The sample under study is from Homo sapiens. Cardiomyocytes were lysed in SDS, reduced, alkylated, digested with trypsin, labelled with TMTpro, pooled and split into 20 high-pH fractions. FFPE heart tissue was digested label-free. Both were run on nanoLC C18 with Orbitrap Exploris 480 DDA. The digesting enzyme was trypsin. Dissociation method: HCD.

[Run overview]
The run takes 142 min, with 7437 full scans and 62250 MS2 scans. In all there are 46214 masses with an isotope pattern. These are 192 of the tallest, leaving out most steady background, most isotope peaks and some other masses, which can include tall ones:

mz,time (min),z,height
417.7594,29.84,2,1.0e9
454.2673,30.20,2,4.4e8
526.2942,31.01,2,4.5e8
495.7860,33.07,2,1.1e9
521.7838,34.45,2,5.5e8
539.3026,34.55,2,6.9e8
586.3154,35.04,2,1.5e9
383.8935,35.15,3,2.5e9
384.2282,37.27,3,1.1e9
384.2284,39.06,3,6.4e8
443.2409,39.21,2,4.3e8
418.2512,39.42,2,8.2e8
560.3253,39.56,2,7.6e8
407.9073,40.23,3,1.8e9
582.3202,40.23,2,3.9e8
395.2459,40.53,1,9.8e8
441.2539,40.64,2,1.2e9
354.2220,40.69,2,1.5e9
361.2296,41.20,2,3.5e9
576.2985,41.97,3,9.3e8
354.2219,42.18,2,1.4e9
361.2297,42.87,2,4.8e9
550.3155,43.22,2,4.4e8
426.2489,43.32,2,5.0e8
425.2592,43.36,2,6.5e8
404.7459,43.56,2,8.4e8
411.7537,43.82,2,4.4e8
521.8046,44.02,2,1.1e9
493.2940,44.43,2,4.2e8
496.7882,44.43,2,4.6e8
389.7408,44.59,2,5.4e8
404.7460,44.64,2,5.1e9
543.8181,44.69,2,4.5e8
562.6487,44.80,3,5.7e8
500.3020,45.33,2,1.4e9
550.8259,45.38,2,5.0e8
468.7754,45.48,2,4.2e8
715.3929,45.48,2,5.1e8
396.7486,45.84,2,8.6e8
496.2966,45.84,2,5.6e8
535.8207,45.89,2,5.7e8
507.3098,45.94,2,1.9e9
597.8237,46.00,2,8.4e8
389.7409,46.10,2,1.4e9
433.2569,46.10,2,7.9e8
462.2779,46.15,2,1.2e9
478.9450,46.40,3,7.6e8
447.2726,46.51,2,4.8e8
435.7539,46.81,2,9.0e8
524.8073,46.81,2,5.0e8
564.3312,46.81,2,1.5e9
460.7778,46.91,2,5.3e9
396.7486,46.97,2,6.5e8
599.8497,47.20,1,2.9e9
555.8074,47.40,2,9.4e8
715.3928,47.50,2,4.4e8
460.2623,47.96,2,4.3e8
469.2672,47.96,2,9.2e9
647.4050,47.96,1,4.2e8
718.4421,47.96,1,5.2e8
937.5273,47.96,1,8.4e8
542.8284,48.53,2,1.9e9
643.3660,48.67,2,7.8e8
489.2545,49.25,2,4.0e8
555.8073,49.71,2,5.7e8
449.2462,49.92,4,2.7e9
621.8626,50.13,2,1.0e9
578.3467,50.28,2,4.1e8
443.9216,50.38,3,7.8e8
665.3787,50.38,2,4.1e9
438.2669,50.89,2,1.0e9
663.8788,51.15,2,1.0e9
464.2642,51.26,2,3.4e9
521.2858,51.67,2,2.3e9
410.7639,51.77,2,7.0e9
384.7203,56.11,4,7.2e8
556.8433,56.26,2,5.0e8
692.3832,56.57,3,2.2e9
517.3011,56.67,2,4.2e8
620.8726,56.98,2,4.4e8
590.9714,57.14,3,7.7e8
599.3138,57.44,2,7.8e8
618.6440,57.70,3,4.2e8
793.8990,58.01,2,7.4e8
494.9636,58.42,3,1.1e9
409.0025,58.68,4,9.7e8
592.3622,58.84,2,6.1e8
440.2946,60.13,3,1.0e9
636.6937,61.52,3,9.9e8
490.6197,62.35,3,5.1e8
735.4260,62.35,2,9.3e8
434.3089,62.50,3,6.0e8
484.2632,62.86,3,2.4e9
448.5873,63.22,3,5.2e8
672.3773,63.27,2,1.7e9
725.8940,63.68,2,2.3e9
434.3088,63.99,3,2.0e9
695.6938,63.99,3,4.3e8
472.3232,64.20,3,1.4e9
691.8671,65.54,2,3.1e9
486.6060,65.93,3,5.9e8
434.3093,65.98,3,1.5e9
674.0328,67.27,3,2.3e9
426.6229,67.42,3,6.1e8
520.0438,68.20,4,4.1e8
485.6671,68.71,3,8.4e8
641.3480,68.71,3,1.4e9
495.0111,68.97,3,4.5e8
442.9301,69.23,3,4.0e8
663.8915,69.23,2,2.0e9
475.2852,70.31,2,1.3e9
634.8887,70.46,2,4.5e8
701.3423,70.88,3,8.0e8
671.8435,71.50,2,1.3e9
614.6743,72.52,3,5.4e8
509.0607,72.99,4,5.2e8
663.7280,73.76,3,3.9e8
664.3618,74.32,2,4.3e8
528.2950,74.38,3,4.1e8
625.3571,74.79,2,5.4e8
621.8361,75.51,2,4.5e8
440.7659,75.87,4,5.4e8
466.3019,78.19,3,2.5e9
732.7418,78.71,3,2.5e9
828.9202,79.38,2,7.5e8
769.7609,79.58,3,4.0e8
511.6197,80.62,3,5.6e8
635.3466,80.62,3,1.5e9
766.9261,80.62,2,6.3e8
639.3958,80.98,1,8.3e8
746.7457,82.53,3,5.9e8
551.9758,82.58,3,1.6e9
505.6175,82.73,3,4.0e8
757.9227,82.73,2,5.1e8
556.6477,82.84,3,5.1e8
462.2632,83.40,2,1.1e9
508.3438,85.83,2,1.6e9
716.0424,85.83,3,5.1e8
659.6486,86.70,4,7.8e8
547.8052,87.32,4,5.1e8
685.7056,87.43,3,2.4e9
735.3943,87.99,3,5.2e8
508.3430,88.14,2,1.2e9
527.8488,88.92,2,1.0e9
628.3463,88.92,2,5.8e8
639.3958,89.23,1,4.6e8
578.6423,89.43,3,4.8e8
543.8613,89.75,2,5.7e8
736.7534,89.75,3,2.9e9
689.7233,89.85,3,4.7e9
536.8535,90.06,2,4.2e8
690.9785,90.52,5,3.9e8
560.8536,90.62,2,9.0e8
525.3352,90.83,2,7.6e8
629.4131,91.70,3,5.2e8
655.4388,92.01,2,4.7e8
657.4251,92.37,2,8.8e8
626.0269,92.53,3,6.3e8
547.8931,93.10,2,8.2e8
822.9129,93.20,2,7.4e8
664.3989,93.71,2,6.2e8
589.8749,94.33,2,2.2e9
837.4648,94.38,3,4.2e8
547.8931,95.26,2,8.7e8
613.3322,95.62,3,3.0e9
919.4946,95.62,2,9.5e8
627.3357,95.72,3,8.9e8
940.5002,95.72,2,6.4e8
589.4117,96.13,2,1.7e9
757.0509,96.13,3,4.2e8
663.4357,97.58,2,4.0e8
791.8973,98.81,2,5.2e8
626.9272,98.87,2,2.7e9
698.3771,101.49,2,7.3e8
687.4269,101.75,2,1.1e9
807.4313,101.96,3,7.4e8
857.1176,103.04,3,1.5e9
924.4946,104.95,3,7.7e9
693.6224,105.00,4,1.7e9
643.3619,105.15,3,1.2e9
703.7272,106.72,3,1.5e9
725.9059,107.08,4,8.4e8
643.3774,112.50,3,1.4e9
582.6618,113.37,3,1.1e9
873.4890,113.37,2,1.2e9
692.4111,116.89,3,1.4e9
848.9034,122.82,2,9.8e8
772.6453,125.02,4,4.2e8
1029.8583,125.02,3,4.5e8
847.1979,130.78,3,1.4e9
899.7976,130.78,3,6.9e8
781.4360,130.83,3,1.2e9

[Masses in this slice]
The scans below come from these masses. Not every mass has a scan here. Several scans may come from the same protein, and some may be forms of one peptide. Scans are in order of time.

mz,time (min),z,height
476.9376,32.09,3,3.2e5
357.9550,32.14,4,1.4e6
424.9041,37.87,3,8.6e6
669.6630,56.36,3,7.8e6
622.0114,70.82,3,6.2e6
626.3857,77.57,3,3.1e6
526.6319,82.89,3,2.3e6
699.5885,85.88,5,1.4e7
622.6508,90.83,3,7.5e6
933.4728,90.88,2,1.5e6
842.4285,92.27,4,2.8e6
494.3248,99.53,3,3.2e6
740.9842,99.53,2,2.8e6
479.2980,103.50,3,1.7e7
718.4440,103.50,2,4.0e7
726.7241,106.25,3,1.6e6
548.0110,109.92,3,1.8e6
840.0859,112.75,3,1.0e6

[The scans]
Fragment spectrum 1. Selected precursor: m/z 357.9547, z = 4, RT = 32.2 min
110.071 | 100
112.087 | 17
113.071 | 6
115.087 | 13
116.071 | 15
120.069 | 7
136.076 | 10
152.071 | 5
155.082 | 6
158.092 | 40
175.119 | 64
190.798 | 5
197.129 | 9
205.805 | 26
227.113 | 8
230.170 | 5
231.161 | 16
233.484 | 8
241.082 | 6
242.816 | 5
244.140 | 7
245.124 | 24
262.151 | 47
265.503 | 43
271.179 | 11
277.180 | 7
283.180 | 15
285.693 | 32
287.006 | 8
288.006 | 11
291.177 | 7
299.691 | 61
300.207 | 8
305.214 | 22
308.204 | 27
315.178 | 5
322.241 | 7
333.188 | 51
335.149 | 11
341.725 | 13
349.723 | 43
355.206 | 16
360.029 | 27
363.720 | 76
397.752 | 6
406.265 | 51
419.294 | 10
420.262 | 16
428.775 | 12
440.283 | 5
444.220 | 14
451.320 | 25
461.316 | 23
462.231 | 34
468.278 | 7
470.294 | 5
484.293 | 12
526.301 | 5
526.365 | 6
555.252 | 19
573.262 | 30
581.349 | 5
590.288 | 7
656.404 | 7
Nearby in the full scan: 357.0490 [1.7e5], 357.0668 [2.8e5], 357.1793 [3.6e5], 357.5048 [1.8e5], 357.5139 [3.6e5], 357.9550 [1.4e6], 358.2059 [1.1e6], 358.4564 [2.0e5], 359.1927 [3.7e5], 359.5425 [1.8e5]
Assignment: [TMTpro]-RHQLQEASR (high)
Protein: Clustered mitochondria protein homolog (CLUH, O75153)
Peak annotations:
m/z 110.071: imm. H
m/z 112.087: imm. R-NH3
m/z 158.092: y1-NH3
m/z 175.119: y1
m/z 231.161: b1^2
m/z 242.816: b3^3
m/z 244.140: y2-H2O
m/z 245.124: y2-NH3
m/z 262.151: y2
m/z 291.177: b2-NH3^2
m/z 299.691: b2^2
m/z 305.214: tag ion
m/z 315.178: y3-H2O
m/z 333.188: y3
m/z 355.206: b3-NH3^2
m/z 363.720: b3^2
m/z 420.262: b4^2
m/z 444.220: y4-H2O
m/z 461.316: b1
m/z 462.231: y4
m/z 484.293: b5^2
m/z 573.262: y5-NH3
m/z 581.349: b2-NH3
m/z 590.288: y5

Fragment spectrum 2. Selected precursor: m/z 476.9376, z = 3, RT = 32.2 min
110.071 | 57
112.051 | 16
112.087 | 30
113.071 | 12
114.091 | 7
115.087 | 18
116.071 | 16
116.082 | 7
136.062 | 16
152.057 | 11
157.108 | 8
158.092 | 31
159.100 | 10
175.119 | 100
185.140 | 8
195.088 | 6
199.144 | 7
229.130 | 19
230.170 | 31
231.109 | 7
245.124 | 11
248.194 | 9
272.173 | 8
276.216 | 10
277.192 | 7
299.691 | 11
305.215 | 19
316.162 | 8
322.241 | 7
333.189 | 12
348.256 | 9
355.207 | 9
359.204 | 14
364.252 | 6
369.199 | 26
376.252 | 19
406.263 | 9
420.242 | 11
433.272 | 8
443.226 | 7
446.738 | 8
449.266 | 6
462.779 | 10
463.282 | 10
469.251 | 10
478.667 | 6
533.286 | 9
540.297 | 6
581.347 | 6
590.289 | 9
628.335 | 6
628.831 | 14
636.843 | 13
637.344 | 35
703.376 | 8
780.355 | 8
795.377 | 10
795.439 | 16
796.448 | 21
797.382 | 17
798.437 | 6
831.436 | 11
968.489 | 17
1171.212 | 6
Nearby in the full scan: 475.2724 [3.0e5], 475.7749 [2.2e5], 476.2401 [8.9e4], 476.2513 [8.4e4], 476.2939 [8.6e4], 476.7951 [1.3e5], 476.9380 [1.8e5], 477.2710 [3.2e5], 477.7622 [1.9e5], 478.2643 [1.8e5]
Same neutral mass as scan 1, at another charge and at about the same time. Shared peaks include that scan's b2^2, y1, y3 and y5.
Assignment: [TMTpro]-RHQLQEASR (high)
Protein: Clustered mitochondria protein homolog (CLUH, O75153)
Peak annotations:
m/z 110.071: imm. H
m/z 112.087: imm. R-NH3
m/z 157.108: y1-H2O
m/z 158.092: y1-NH3
m/z 175.119: y1
m/z 245.124: y2-NH3
m/z 299.691: b2^2
m/z 305.215: tag ion
m/z 316.162: y3-NH3
m/z 333.189: y3
m/z 355.207: b3-NH3^2
m/z 540.297: b6-NH3^2
m/z 581.347: b2-NH3
m/z 590.289: y5
m/z 703.376: y6
m/z 831.436: y7
m/z 968.489: y8

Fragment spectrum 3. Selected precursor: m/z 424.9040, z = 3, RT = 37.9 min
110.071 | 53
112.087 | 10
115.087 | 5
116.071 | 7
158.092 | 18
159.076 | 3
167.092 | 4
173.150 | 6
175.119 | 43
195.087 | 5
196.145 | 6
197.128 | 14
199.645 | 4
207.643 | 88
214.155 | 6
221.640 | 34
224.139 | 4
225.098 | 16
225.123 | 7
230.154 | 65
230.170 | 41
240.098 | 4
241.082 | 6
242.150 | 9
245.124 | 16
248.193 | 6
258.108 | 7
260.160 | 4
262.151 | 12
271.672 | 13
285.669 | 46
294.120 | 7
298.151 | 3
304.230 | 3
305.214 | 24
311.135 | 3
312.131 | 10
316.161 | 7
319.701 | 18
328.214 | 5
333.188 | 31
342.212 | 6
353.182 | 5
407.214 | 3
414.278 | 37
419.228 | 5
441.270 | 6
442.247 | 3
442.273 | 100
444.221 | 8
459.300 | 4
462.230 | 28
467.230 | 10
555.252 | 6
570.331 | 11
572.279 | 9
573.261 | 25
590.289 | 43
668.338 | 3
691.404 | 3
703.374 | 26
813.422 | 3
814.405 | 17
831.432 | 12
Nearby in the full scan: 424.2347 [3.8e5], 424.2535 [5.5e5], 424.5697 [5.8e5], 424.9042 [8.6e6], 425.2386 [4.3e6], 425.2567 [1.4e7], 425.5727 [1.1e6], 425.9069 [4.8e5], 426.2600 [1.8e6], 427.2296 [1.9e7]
Against scan 1, the neutral mass is about 156.10 Da lighter. Recurring here: that scan's y1, y2, y3, y4 and y5. Shifted by that mass, divided by the ion's charge: that scan's b2^2 to 221.640 (b1^2 here), b3^2 to 285.669 (b2^2 here), b4^2 to 342.212 (b3^2 here).
Assignment: [TMTpro]-HQLQEASR (high)
Protein: Clustered mitochondria protein homolog (CLUH, O75153)
Peak annotations:
m/z 110.071: imm. H
m/z 112.087: imm. R-NH3
m/z 158.092: y1-NH3
m/z 159.076: internal-AS
m/z 175.119: y1
m/z 214.155: internal-QL-CO
m/z 221.640: b1^2
m/z 240.098: internal-QE-H2O
m/z 242.150: internal-QL
m/z 245.124: y2-NH3
m/z 258.108: internal-QE
m/z 262.151: y2
m/z 285.669: b2^2
m/z 305.214: tag ion
m/z 316.161: y3-NH3
m/z 333.188: y3
m/z 342.212: b3^2
m/z 407.214: y7-H2O^2
m/z 414.278: a1
m/z 419.228: p-NH3^3
m/z 442.273: b1
m/z 444.221: y4-H2O
m/z 462.230: y4
m/z 570.331: b2
m/z 572.279: y5-H2O
m/z 573.261: y5-NH3
m/z 590.289: y5
m/z 703.374: y6
m/z 813.422: y7-H2O
m/z 814.405: y7-NH3
m/z 831.432: y7

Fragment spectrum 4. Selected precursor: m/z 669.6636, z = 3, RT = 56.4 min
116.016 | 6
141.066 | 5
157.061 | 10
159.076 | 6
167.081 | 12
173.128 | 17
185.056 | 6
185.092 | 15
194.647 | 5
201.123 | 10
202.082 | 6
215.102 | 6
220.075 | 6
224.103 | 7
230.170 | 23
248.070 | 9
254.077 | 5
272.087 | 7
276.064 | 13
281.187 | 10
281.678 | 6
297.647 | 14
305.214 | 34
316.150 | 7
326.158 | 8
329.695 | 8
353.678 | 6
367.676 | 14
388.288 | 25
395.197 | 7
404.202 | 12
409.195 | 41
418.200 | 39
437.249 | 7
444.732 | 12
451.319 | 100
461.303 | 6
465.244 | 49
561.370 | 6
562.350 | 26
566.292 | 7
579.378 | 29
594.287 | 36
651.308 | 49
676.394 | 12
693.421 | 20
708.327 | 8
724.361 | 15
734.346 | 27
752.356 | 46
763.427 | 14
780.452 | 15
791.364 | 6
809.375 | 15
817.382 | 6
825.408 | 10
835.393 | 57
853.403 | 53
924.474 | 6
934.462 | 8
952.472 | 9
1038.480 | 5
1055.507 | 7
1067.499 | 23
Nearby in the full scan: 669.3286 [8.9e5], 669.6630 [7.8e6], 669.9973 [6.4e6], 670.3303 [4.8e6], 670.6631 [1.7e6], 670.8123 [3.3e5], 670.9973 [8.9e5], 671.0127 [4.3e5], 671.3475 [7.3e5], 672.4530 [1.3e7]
Assignment: [TMTpro]-C[Carbamidomethyl]EGTTVDC[Carbamidomethyl]SNQK[TMTpro] (high)
Protein: Slit homolog 2 protein (SLIT2, O94813)
Peak annotations:
m/z 141.066: internal-GT-H2O
m/z 159.076: internal-GT
m/z 173.128: internal-TV-CO
m/z 201.123: internal-TV
m/z 202.082: internal-SN
m/z 215.102: internal-VD
m/z 220.075: internal-C[Carbamidomethyl]S-CO
m/z 248.070: internal-C[Carbamidomethyl]S
m/z 276.064: internal-DC[Carbamidomethyl]
m/z 281.678: y2-NH3^2
m/z 305.214: tag ion
m/z 316.150: internal-TVD
m/z 437.249: a1
m/z 451.319: y1
m/z 465.244: b1
m/z 561.370: y2-H2O
m/z 562.350: y2-NH3
m/z 566.292: a2
m/z 579.378: y2
m/z 594.287: b2
m/z 651.308: b3
m/z 676.394: y3-NH3
m/z 693.421: y3
m/z 724.361: a4
m/z 734.346: b4-H2O
m/z 752.356: b4
m/z 763.427: y4-NH3
m/z 780.452: y4
m/z 825.408: a5
m/z 835.393: b5-H2O
m/z 853.403: b5
m/z 924.474: a6
m/z 934.462: b6-H2O
m/z 952.472: b6
m/z 1038.480: y6-NH3
m/z 1055.507: y6
m/z 1067.499: b7

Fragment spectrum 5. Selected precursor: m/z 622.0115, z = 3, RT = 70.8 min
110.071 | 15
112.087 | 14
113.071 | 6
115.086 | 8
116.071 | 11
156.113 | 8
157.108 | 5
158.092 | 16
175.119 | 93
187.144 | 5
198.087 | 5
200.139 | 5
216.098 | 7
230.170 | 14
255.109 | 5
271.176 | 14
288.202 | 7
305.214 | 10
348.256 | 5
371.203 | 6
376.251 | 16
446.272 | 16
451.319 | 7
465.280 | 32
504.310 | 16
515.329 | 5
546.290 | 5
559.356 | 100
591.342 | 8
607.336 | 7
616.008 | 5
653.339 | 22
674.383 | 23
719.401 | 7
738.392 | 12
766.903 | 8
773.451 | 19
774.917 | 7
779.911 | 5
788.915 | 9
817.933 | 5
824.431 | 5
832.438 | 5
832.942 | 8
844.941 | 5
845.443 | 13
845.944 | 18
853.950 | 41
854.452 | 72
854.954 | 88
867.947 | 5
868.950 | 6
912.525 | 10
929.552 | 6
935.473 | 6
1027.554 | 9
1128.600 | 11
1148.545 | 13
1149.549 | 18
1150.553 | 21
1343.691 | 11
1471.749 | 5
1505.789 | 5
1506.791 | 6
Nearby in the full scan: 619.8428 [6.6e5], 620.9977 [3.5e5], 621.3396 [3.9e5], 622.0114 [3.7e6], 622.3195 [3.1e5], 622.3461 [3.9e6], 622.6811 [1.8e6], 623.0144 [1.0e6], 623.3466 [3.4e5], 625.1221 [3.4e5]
Assignment: [TMTpro]-AQSQTDRVDLGTLR (high)
Protein: HLA class I histocompatibility antigen, A alpha chain (HLA-A, P04439)
Peak annotations:
m/z 112.087: imm. R-NH3
m/z 157.108: y1-H2O
m/z 158.092: y1-NH3
m/z 175.119: y1
m/z 198.087: internal-QS-H2O
m/z 216.098: internal-QS
m/z 271.176: y2-NH3
m/z 288.202: y2
m/z 305.214: tag ion
m/z 348.256: a1
m/z 371.203: internal-DRV
m/z 376.251: b1
m/z 446.272: y4
m/z 465.280: y8^2
m/z 504.310: b2
m/z 546.290: b7^2
m/z 559.356: y5
m/z 591.342: b3
m/z 616.008: p-H2O^3
m/z 653.339: b9^2
m/z 674.383: y6
m/z 719.401: b4
m/z 738.392: b11^2
m/z 773.451: y7
m/z 779.911: b12-H2O^2
m/z 788.915: b12^2
m/z 912.525: y8-NH3
m/z 929.552: y8
m/z 935.473: b6
m/z 1027.554: y9-NH3
m/z 1128.600: y10-NH3
m/z 1343.691: y12-NH3
m/z 1471.749: y13-NH3

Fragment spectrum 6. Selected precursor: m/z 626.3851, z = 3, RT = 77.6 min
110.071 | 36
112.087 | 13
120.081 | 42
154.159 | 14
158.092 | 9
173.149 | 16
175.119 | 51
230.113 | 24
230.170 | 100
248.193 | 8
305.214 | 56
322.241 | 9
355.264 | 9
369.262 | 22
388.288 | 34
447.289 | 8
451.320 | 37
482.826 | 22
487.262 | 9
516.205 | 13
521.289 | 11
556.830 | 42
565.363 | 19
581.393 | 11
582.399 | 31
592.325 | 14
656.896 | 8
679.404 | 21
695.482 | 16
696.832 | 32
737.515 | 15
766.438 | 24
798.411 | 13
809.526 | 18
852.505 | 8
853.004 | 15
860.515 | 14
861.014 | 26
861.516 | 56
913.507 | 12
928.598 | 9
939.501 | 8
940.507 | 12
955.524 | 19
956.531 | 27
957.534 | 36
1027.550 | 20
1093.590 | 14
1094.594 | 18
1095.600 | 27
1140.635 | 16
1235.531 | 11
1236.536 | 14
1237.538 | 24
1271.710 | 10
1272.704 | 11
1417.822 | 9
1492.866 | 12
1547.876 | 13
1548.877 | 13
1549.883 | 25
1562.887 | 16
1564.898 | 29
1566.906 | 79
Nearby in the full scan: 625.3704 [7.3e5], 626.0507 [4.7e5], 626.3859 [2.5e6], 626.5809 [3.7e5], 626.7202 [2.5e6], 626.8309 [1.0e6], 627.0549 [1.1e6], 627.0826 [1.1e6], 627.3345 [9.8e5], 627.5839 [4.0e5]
Assignment: [TMTpro]-K[TMTpro]INFSNNK[TMTpro] (high)
Protein: Slit homolog 2 protein (SLIT2, O94813)
Peak annotations:
m/z 120.081: imm. F
m/z 305.214: tag ion
m/z 369.262: b1^2
m/z 451.320: y1
m/z 482.826: b3^2
m/z 565.363: y2
m/z 656.896: b6^2
m/z 679.404: y3
m/z 737.515: b1
m/z 766.438: y4
m/z 913.507: y5
m/z 1027.550: y6
m/z 1140.635: y7

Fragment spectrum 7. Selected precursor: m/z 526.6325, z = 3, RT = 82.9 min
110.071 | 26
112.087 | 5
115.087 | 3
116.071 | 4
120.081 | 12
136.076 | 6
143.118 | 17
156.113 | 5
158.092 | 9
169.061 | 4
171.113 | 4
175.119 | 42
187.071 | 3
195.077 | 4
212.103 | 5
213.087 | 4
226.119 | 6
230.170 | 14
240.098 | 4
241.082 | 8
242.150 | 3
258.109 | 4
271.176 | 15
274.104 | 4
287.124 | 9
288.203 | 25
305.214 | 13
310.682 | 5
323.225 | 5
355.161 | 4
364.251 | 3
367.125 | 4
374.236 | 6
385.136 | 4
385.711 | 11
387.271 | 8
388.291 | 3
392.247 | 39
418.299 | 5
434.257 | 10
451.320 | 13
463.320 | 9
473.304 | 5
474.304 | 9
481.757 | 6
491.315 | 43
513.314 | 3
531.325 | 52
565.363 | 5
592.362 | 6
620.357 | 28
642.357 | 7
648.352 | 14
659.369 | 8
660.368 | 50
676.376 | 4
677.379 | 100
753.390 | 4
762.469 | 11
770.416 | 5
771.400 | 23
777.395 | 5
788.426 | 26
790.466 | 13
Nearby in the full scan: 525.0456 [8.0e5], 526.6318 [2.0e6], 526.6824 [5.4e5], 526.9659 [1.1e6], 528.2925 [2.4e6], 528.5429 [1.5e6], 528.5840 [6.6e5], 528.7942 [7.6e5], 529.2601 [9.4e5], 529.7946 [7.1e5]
Assignment: [TMTpro]-SVEGLQEGSVLR (high)
Protein: Clustered mitochondria protein homolog (CLUH, O75153)
Peak annotations:
m/z 112.087: imm. R-NH3
m/z 143.118: internal-GL-CO
m/z 158.092: y1-NH3
m/z 169.061: internal-EG-H2O
m/z 171.113: internal-GL
m/z 175.119: y1
m/z 187.071: internal-EG
m/z 240.098: internal-QE-H2O
m/z 242.150: internal-LQ
m/z 258.109: internal-QE
m/z 271.176: y2-NH3
m/z 274.104: internal-EGS
m/z 288.203: y2
m/z 305.214: tag ion
m/z 364.251: a1
m/z 385.711: y7-H2O^2
m/z 387.271: y3
m/z 392.247: b1
m/z 463.320: a2
m/z 473.304: b2-H2O
m/z 474.304: y4
m/z 491.315: b2
m/z 513.314: y5-H2O
m/z 531.325: y5
m/z 592.362: a3
m/z 620.357: b3
m/z 642.357: y6-H2O
m/z 659.369: b4-H2O
m/z 660.368: y6
m/z 677.379: b4
m/z 762.469: a5
m/z 770.416: y7-H2O
m/z 771.400: y7-NH3
m/z 788.426: y7
m/z 790.466: b5

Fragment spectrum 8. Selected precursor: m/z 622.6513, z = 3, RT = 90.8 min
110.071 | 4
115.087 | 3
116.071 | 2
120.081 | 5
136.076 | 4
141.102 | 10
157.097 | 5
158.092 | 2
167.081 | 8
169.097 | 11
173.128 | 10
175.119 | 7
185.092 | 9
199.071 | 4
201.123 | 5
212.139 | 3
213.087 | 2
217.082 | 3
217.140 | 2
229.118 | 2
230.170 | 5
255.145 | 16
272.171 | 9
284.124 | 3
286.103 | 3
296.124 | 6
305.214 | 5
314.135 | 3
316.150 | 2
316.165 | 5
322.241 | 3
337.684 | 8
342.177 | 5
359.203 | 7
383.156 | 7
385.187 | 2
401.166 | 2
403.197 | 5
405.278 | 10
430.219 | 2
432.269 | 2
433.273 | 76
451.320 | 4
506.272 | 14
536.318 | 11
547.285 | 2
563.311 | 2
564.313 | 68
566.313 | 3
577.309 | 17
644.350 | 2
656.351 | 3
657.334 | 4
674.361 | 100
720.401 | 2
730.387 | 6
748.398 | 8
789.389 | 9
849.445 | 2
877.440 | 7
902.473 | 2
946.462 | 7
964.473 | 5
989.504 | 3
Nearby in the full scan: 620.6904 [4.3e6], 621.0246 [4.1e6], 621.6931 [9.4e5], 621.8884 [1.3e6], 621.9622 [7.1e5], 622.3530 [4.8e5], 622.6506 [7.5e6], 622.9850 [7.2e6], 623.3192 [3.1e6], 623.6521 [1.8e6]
Assignment: [TMTpro]-QMPSESLDPAFSPR (high)
Protein: BRISC complex subunit Abraxas 2 (ABRAXAS2, Q15018)
Peak annotations:
m/z 120.081: imm. F
m/z 141.102: internal-PA-CO
m/z 157.097: internal-PS-CO
m/z 158.092: y1-NH3
m/z 167.081: internal-PS-H2O
m/z 169.097: internal-PA
m/z 173.128: internal-SL-CO
m/z 175.119: y1
m/z 185.092: internal-PS
m/z 199.071: internal-SE-H2O
m/z 201.123: internal-SL
m/z 213.087: internal-DP
m/z 217.082: internal-SE
m/z 229.118: internal-LD
m/z 255.145: y2-NH3
m/z 272.171: y2
m/z 284.124: internal-DPA
m/z 296.124: internal-PSE-H2O
m/z 305.214: tag ion
m/z 314.135: internal-PSE
m/z 316.150: internal-SLD
m/z 316.165: internal-PAF
m/z 337.684: y6^2
m/z 342.177: y3-NH3
m/z 359.203: y3
m/z 401.166: internal-PSES
m/z 403.197: internal-PAFS
m/z 405.278: a1
m/z 433.273: b1
m/z 506.272: y4
m/z 536.318: a2
m/z 547.285: b2-NH3
m/z 564.313: b2
m/z 577.309: y5
m/z 656.351: y6-H2O
m/z 657.334: y6-NH3
m/z 674.361: y6
m/z 720.401: a4
m/z 730.387: b4-H2O
m/z 748.398: b4
m/z 789.389: y7
m/z 849.445: a5
m/z 877.440: b5
m/z 902.473: y8
m/z 946.462: b6-H2O
m/z 964.473: b6
m/z 989.504: y9

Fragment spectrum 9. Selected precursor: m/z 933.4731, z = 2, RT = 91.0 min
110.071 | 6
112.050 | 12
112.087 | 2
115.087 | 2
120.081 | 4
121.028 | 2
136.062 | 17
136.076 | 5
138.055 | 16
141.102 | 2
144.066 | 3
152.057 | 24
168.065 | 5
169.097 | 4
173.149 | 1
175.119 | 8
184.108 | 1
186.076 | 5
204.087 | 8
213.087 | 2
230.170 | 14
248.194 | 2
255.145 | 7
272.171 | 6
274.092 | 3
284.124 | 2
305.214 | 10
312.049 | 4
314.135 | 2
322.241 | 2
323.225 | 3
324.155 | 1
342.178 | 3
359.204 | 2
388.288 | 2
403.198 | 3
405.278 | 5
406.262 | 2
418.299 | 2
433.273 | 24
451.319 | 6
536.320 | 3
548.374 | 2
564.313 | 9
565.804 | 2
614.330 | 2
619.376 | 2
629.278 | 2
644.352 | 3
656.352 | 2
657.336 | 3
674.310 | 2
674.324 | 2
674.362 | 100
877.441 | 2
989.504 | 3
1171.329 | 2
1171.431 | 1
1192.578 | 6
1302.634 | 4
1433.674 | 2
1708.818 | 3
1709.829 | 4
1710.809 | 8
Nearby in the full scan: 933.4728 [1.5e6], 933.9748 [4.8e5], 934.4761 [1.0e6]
Same neutral mass as scan 8, in a different charge state and at about the same time. Recurring here: scan 8's b1, b2, b5, y1, y2, y3, y6 and y9.
Assignment: [TMTpro]-QMPSESLDPAFSPR (high)
Protein: BRISC complex subunit Abraxas 2 (ABRAXAS2, Q15018)
Peak annotations:
m/z 112.087: imm. R-NH3
m/z 120.081: imm. F
m/z 141.102: internal-PA-CO
m/z 169.097: internal-PA
m/z 175.119: y1
m/z 213.087: internal-DP
m/z 255.145: y2-NH3
m/z 272.171: y2
m/z 284.124: internal-DPA
m/z 305.214: tag ion
m/z 314.135: internal-PSE
m/z 342.178: y3-NH3
m/z 359.204: y3
m/z 403.198: internal-PAFS
m/z 405.278: a1
m/z 433.273: b1
m/z 536.320: a2
m/z 564.313: b2
m/z 629.278: internal-PSESLD
m/z 656.352: y6-H2O
m/z 657.336: y6-NH3
m/z 674.362: y6
m/z 877.441: b5
m/z 989.504: y9
m/z 1192.578: b8
m/z 1302.634: y12
m/z 1433.674: y13

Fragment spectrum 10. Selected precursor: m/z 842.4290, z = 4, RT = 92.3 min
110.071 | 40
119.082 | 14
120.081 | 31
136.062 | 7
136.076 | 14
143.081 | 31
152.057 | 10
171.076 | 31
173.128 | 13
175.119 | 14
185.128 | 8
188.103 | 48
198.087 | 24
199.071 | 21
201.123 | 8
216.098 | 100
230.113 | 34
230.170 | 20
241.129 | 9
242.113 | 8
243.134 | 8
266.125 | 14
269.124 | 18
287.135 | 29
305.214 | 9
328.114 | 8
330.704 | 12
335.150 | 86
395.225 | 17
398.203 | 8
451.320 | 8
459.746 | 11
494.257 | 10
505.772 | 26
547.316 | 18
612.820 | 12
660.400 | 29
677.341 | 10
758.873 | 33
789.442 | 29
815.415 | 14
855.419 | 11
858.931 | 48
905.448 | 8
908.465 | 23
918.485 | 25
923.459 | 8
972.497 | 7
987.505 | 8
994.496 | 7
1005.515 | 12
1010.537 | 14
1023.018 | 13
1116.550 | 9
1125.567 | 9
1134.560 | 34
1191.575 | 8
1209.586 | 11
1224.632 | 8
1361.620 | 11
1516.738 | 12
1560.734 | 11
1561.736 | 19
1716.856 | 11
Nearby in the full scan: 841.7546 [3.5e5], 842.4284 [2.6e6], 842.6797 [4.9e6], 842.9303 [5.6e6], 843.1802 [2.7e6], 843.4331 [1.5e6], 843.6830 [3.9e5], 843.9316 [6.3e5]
Assignment: NTALETLHQNSITQVSIYEVDK[TMTpro]QDC[Carbamidomethyl]R (high)
Protein: Actin-related protein 2/3 complex subunit 1A (ARPC1A, Q92747)
Peak annotations:
m/z 110.071: imm. H
m/z 136.076: imm. Y
m/z 173.128: internal-SI-CO
m/z 175.119: y1
m/z 185.128: internal-AL
m/z 188.103: a2
m/z 198.087: b2-H2O
m/z 199.071: b2-NH3
m/z 201.123: internal-SI
m/z 216.098: b2
m/z 230.113: internal-TQ
m/z 243.134: internal-LE
m/z 266.125: internal-HQ
m/z 269.124: b3-H2O
m/z 287.135: b3
m/z 305.214: tag ion
m/z 335.150: y2
m/z 505.772: y5^2
m/z 612.820: y7^2
m/z 677.341: y8^2
m/z 758.873: y9^2
m/z 815.415: y10^2
m/z 858.931: y11^2
m/z 908.465: y12^2
m/z 972.497: y13^2
m/z 1010.537: y5
m/z 1023.018: y14^2
m/z 1125.567: y6
m/z 1191.575: b11-H2O
m/z 1209.586: b11
m/z 1224.632: y7
m/z 1516.738: y9
m/z 1716.856: y11

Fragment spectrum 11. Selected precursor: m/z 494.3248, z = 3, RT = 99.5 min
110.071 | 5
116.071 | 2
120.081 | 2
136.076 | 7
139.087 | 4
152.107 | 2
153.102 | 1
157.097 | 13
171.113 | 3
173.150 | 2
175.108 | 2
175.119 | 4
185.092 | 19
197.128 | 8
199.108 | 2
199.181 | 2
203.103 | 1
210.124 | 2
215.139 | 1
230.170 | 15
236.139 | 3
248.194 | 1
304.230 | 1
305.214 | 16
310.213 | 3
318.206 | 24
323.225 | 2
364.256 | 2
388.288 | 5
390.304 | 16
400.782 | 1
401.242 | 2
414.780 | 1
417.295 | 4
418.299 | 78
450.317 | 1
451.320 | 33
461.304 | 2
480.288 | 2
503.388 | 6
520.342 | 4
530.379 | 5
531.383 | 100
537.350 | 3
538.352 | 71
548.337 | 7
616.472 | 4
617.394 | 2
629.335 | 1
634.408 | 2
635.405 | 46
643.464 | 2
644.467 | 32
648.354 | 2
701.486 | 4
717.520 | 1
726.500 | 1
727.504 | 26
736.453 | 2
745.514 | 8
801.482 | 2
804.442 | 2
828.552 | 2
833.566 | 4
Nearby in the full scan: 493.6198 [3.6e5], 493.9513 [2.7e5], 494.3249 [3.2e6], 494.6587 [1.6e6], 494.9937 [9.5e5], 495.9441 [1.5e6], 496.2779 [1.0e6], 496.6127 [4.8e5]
Assignment: [TMTpro]-LLLTTPSK[TMTpro] (high)
Protein: Slit homolog 2 protein (SLIT2, O94813)
Peak annotations:
m/z 157.097: internal-PS-CO
m/z 171.113: internal-TP-CO
m/z 175.108: internal-TT-CO
m/z 185.092: internal-PS
m/z 197.128: internal-LT-H2O
m/z 199.108: internal-TP
m/z 203.103: internal-TT
m/z 215.139: internal-LT
m/z 305.214: tag ion
m/z 318.206: y3^2
m/z 390.304: a1
m/z 418.299: b1
m/z 451.320: y1
m/z 503.388: a2
m/z 520.342: y2-H2O
m/z 531.383: b2
m/z 538.352: y2
m/z 616.472: a3
m/z 617.394: y3-H2O
m/z 635.405: y3
m/z 644.467: b3
m/z 717.520: a4
m/z 727.504: b4-H2O
m/z 736.453: y4
m/z 745.514: b4
m/z 828.552: b5-H2O

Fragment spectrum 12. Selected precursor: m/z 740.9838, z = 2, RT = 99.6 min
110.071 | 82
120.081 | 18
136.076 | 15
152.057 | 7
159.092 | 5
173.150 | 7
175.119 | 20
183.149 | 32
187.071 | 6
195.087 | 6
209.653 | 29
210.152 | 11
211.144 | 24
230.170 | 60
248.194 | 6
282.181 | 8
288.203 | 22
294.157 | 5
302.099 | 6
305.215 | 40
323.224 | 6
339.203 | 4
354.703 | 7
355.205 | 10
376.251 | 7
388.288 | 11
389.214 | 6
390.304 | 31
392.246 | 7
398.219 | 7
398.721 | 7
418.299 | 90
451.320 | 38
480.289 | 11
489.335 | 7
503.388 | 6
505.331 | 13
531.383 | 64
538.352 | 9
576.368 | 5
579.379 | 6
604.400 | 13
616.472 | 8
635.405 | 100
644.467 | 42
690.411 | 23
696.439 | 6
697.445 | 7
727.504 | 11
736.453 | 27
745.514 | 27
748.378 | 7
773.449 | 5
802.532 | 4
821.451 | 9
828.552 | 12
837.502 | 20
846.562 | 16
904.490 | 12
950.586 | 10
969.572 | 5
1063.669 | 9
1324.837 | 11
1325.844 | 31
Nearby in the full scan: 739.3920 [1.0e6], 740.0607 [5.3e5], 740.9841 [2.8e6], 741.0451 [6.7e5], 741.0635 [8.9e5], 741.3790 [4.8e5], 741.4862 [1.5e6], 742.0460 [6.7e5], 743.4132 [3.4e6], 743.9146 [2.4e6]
Same neutral mass as scan 11, at another charge and at about the same time. Recurring here: scan 11's b1, b2, b3, b4, y1, y2, y3 and y4.
Assignment: [TMTpro]-LLLTTPSK[TMTpro] (high)
Protein: Slit homolog 2 protein (SLIT2, O94813)
Peak annotations:
m/z 305.215: tag ion
m/z 390.304: a1
m/z 418.299: b1
m/z 451.320: y1
m/z 503.388: a2
m/z 531.383: b2
m/z 538.352: y2
m/z 616.472: a3
m/z 635.405: y3
m/z 644.467: b3
m/z 727.504: b4-H2O
m/z 736.453: y4
m/z 745.514: b4
m/z 828.552: b5-H2O
m/z 837.502: y5
m/z 846.562: b5
m/z 950.586: y6
m/z 1063.669: y7

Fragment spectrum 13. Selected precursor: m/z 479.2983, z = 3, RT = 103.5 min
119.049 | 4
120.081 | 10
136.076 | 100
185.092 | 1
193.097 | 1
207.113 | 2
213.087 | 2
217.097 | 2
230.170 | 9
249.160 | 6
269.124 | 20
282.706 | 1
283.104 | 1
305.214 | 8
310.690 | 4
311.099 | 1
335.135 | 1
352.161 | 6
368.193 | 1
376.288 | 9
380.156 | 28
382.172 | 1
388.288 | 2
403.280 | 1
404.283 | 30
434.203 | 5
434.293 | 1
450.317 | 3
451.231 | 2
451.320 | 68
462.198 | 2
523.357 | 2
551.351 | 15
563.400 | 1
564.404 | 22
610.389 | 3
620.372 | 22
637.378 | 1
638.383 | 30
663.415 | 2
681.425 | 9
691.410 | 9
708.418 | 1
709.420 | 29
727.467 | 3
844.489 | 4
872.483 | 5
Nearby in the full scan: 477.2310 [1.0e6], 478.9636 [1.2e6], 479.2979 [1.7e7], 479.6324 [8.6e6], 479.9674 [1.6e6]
Assignment: [TMTpro]-VFSAYIK[TMTpro] (high)
Protein: Actin-related protein 2/3 complex subunit 1A (ARPC1A, Q92747)
Peak annotations:
m/z 120.081: imm. F
m/z 136.076: imm. Y
m/z 282.706: y2^2
m/z 305.214: tag ion
m/z 376.288: a1
m/z 404.283: b1
m/z 434.293: y1-NH3
m/z 451.320: y1
m/z 523.357: a2
m/z 551.351: b2
m/z 564.404: y2
m/z 610.389: a3
m/z 620.372: b3-H2O
m/z 638.383: b3
m/z 681.425: a4
m/z 691.410: b4-H2O
m/z 709.420: b4
m/z 727.467: y3
m/z 844.489: a5
m/z 872.483: b5

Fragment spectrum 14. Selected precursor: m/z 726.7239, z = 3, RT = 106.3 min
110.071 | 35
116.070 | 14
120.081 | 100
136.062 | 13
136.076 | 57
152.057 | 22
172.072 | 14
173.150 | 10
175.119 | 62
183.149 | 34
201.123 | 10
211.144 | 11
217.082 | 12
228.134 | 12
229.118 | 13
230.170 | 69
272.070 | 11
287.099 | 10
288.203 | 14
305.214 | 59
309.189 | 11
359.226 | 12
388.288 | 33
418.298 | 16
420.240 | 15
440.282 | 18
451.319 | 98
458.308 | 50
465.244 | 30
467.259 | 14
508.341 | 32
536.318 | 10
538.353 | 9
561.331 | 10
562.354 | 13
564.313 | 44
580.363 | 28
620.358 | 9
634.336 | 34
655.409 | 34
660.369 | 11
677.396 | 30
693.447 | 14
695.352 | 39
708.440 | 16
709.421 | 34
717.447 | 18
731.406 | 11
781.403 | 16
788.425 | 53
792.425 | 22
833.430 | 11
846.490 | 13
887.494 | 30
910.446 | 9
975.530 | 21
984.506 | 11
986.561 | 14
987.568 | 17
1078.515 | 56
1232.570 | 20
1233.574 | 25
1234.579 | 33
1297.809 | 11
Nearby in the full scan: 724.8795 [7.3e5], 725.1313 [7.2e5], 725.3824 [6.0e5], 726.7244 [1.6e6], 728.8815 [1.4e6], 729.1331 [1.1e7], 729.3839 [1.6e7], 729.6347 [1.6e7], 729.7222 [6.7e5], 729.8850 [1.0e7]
Assignment: unknown

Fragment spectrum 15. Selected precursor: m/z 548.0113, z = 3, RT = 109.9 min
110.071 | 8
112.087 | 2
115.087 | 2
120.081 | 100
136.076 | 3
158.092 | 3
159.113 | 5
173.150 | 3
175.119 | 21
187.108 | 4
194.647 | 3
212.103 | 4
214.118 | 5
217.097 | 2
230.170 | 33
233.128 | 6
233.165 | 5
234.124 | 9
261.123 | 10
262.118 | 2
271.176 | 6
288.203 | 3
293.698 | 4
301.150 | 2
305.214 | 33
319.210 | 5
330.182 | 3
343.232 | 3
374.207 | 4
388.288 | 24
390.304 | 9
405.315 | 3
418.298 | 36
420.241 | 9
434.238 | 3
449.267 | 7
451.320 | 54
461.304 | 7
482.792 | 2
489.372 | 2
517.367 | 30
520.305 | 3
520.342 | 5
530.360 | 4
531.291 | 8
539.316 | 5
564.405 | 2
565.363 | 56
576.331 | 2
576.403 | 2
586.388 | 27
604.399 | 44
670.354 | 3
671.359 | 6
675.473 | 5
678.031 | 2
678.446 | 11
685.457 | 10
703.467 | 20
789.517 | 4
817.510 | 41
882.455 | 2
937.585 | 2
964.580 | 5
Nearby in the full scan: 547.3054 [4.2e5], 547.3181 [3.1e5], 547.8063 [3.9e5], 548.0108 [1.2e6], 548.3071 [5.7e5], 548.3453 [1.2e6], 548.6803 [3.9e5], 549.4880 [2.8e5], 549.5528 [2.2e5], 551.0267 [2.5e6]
Assignment: [TMTpro]-LVSVNFINK[TMTpro] (high)
Protein: Slit homolog 2 protein (SLIT2, O94813)
Peak annotations:
m/z 120.081: imm. F
m/z 159.113: internal-VS-CO
m/z 187.108: internal-VS
m/z 214.118: internal-VN
m/z 234.124: internal-NF-CO
m/z 262.118: internal-NF
m/z 301.150: internal-SVN
m/z 305.214: tag ion
m/z 390.304: a1
m/z 418.298: b1
m/z 451.320: y1
m/z 489.372: a2
m/z 517.367: b2
m/z 565.363: y2
m/z 576.403: a3
m/z 586.388: b3-H2O
m/z 604.399: b3
m/z 675.473: a4
m/z 678.446: y3
m/z 685.457: b4-H2O
m/z 703.467: b4
m/z 789.517: a5
m/z 817.510: b5
m/z 964.580: b6

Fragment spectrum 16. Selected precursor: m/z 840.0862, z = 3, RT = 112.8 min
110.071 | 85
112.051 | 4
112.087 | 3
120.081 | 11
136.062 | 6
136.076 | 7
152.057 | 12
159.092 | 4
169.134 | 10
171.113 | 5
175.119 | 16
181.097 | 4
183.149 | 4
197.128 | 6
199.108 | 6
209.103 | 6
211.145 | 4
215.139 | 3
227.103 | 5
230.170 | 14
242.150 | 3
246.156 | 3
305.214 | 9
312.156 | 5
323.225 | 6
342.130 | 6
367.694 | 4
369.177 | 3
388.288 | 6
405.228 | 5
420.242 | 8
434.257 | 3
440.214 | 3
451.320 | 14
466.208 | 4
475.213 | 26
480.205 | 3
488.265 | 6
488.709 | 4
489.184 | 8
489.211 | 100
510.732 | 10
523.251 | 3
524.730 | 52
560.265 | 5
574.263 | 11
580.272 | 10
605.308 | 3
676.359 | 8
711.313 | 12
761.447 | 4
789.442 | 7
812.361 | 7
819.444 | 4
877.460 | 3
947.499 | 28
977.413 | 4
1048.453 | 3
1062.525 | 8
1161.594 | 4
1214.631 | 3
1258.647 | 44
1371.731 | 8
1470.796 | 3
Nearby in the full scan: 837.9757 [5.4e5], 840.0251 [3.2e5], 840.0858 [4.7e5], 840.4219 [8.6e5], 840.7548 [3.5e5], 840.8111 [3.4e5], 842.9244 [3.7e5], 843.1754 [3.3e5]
Assignment: [TMTpro]-DC[Carbamidomethyl]MEHAVLPVDGATLAEVMR (high)
Protein: Clustered mitochondria protein homolog (CLUH, O75153)
Peak annotations:
m/z 110.071: imm. H
m/z 112.087: imm. R-NH3
m/z 169.134: internal-PV-CO
m/z 171.113: internal-AV
m/z 175.119: y1
m/z 183.149: internal-LP-CO
m/z 197.128: internal-PV
m/z 209.103: internal-HA
m/z 211.145: internal-LP
m/z 215.139: internal-TL
m/z 305.214: tag ion
m/z 312.156: internal-PVD
m/z 369.177: internal-PVDG
m/z 405.228: y3
m/z 420.242: b1
m/z 440.214: internal-PVDGA
m/z 480.205: b5-H2O^2
m/z 489.211: b5^2
m/z 523.251: y10-NH3^2
m/z 524.730: b6^2
m/z 574.263: b7^2
m/z 580.272: b2
m/z 605.308: y5
m/z 711.313: b3
m/z 819.444: y7
m/z 947.499: y9
m/z 977.413: b5
m/z 1048.453: b6
m/z 1062.525: y10
m/z 1161.594: y11
m/z 1258.647: y12
m/z 1371.731: y13
m/z 1470.796: y14

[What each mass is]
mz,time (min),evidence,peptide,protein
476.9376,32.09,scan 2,[TMTpro]-RHQLQEASR,CLUH
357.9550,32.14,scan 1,[TMTpro]-RHQLQEASR,CLUH
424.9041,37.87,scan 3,[TMTpro]-HQLQEASR,CLUH
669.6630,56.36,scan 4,[TMTpro]-C[Carbamidomethyl]EGTTVDC[Carbamidomethyl]SNQK[TMTpro],SLIT2
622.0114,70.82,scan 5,[TMTpro]-AQSQTDRVDLGTLR,HLA-A
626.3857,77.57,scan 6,[TMTpro]-K[TMTpro]INFSNNK[TMTpro],SLIT2
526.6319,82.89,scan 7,[TMTpro]-SVEGLQEGSVLR,CLUH
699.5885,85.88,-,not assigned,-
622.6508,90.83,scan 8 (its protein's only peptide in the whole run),[TMTpro]-QMPSESLDPAFSPR,ABRAXAS2 (rests on one peptide)
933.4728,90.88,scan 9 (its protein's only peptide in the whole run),[TMTpro]-QMPSESLDPAFSPR,ABRAXAS2 (rests on one peptide)
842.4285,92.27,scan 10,NTALETLHQNSITQVSIYEVDK[TMTpro]QDC[Carbamidomethyl]R,ARPC1A
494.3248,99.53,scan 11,[TMTpro]-LLLTTPSK[TMTpro],SLIT2
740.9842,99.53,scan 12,[TMTpro]-LLLTTPSK[TMTpro],SLIT2
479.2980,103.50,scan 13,[TMTpro]-VFSAYIK[TMTpro],ARPC1A
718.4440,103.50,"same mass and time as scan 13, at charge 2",[TMTpro]-VFSAYIK[TMTpro],ARPC1A
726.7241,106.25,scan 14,not assigned,-
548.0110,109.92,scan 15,[TMTpro]-LVSVNFINK[TMTpro],SLIT2
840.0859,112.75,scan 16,[TMTpro]-DC[Carbamidomethyl]MEHAVLPVDGATLAEVMR,CLUH

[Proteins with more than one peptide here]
- Scans 1, 2, 3, 7 and 16: 4 peptides of Clustered mitochondria protein homolog (CLUH, O75153). These scans cover residues 106-117, 761-780 and 1263-1271 of its 1309 residues.
- Scans 4, 6, 11, 12 and 15: 4 peptides of Slit homolog 2 protein (SLIT2, O94813). These scans cover residues 512-523, 562-569, 896-903 and 1159-1167 of its 1529 residues.
- Scans 10 and 13: 2 peptides of Actin-related protein 2/3 complex subunit 1A (ARPC1A, Q92747). These scans cover residues 168-174 and 316-341 of its 370 residues.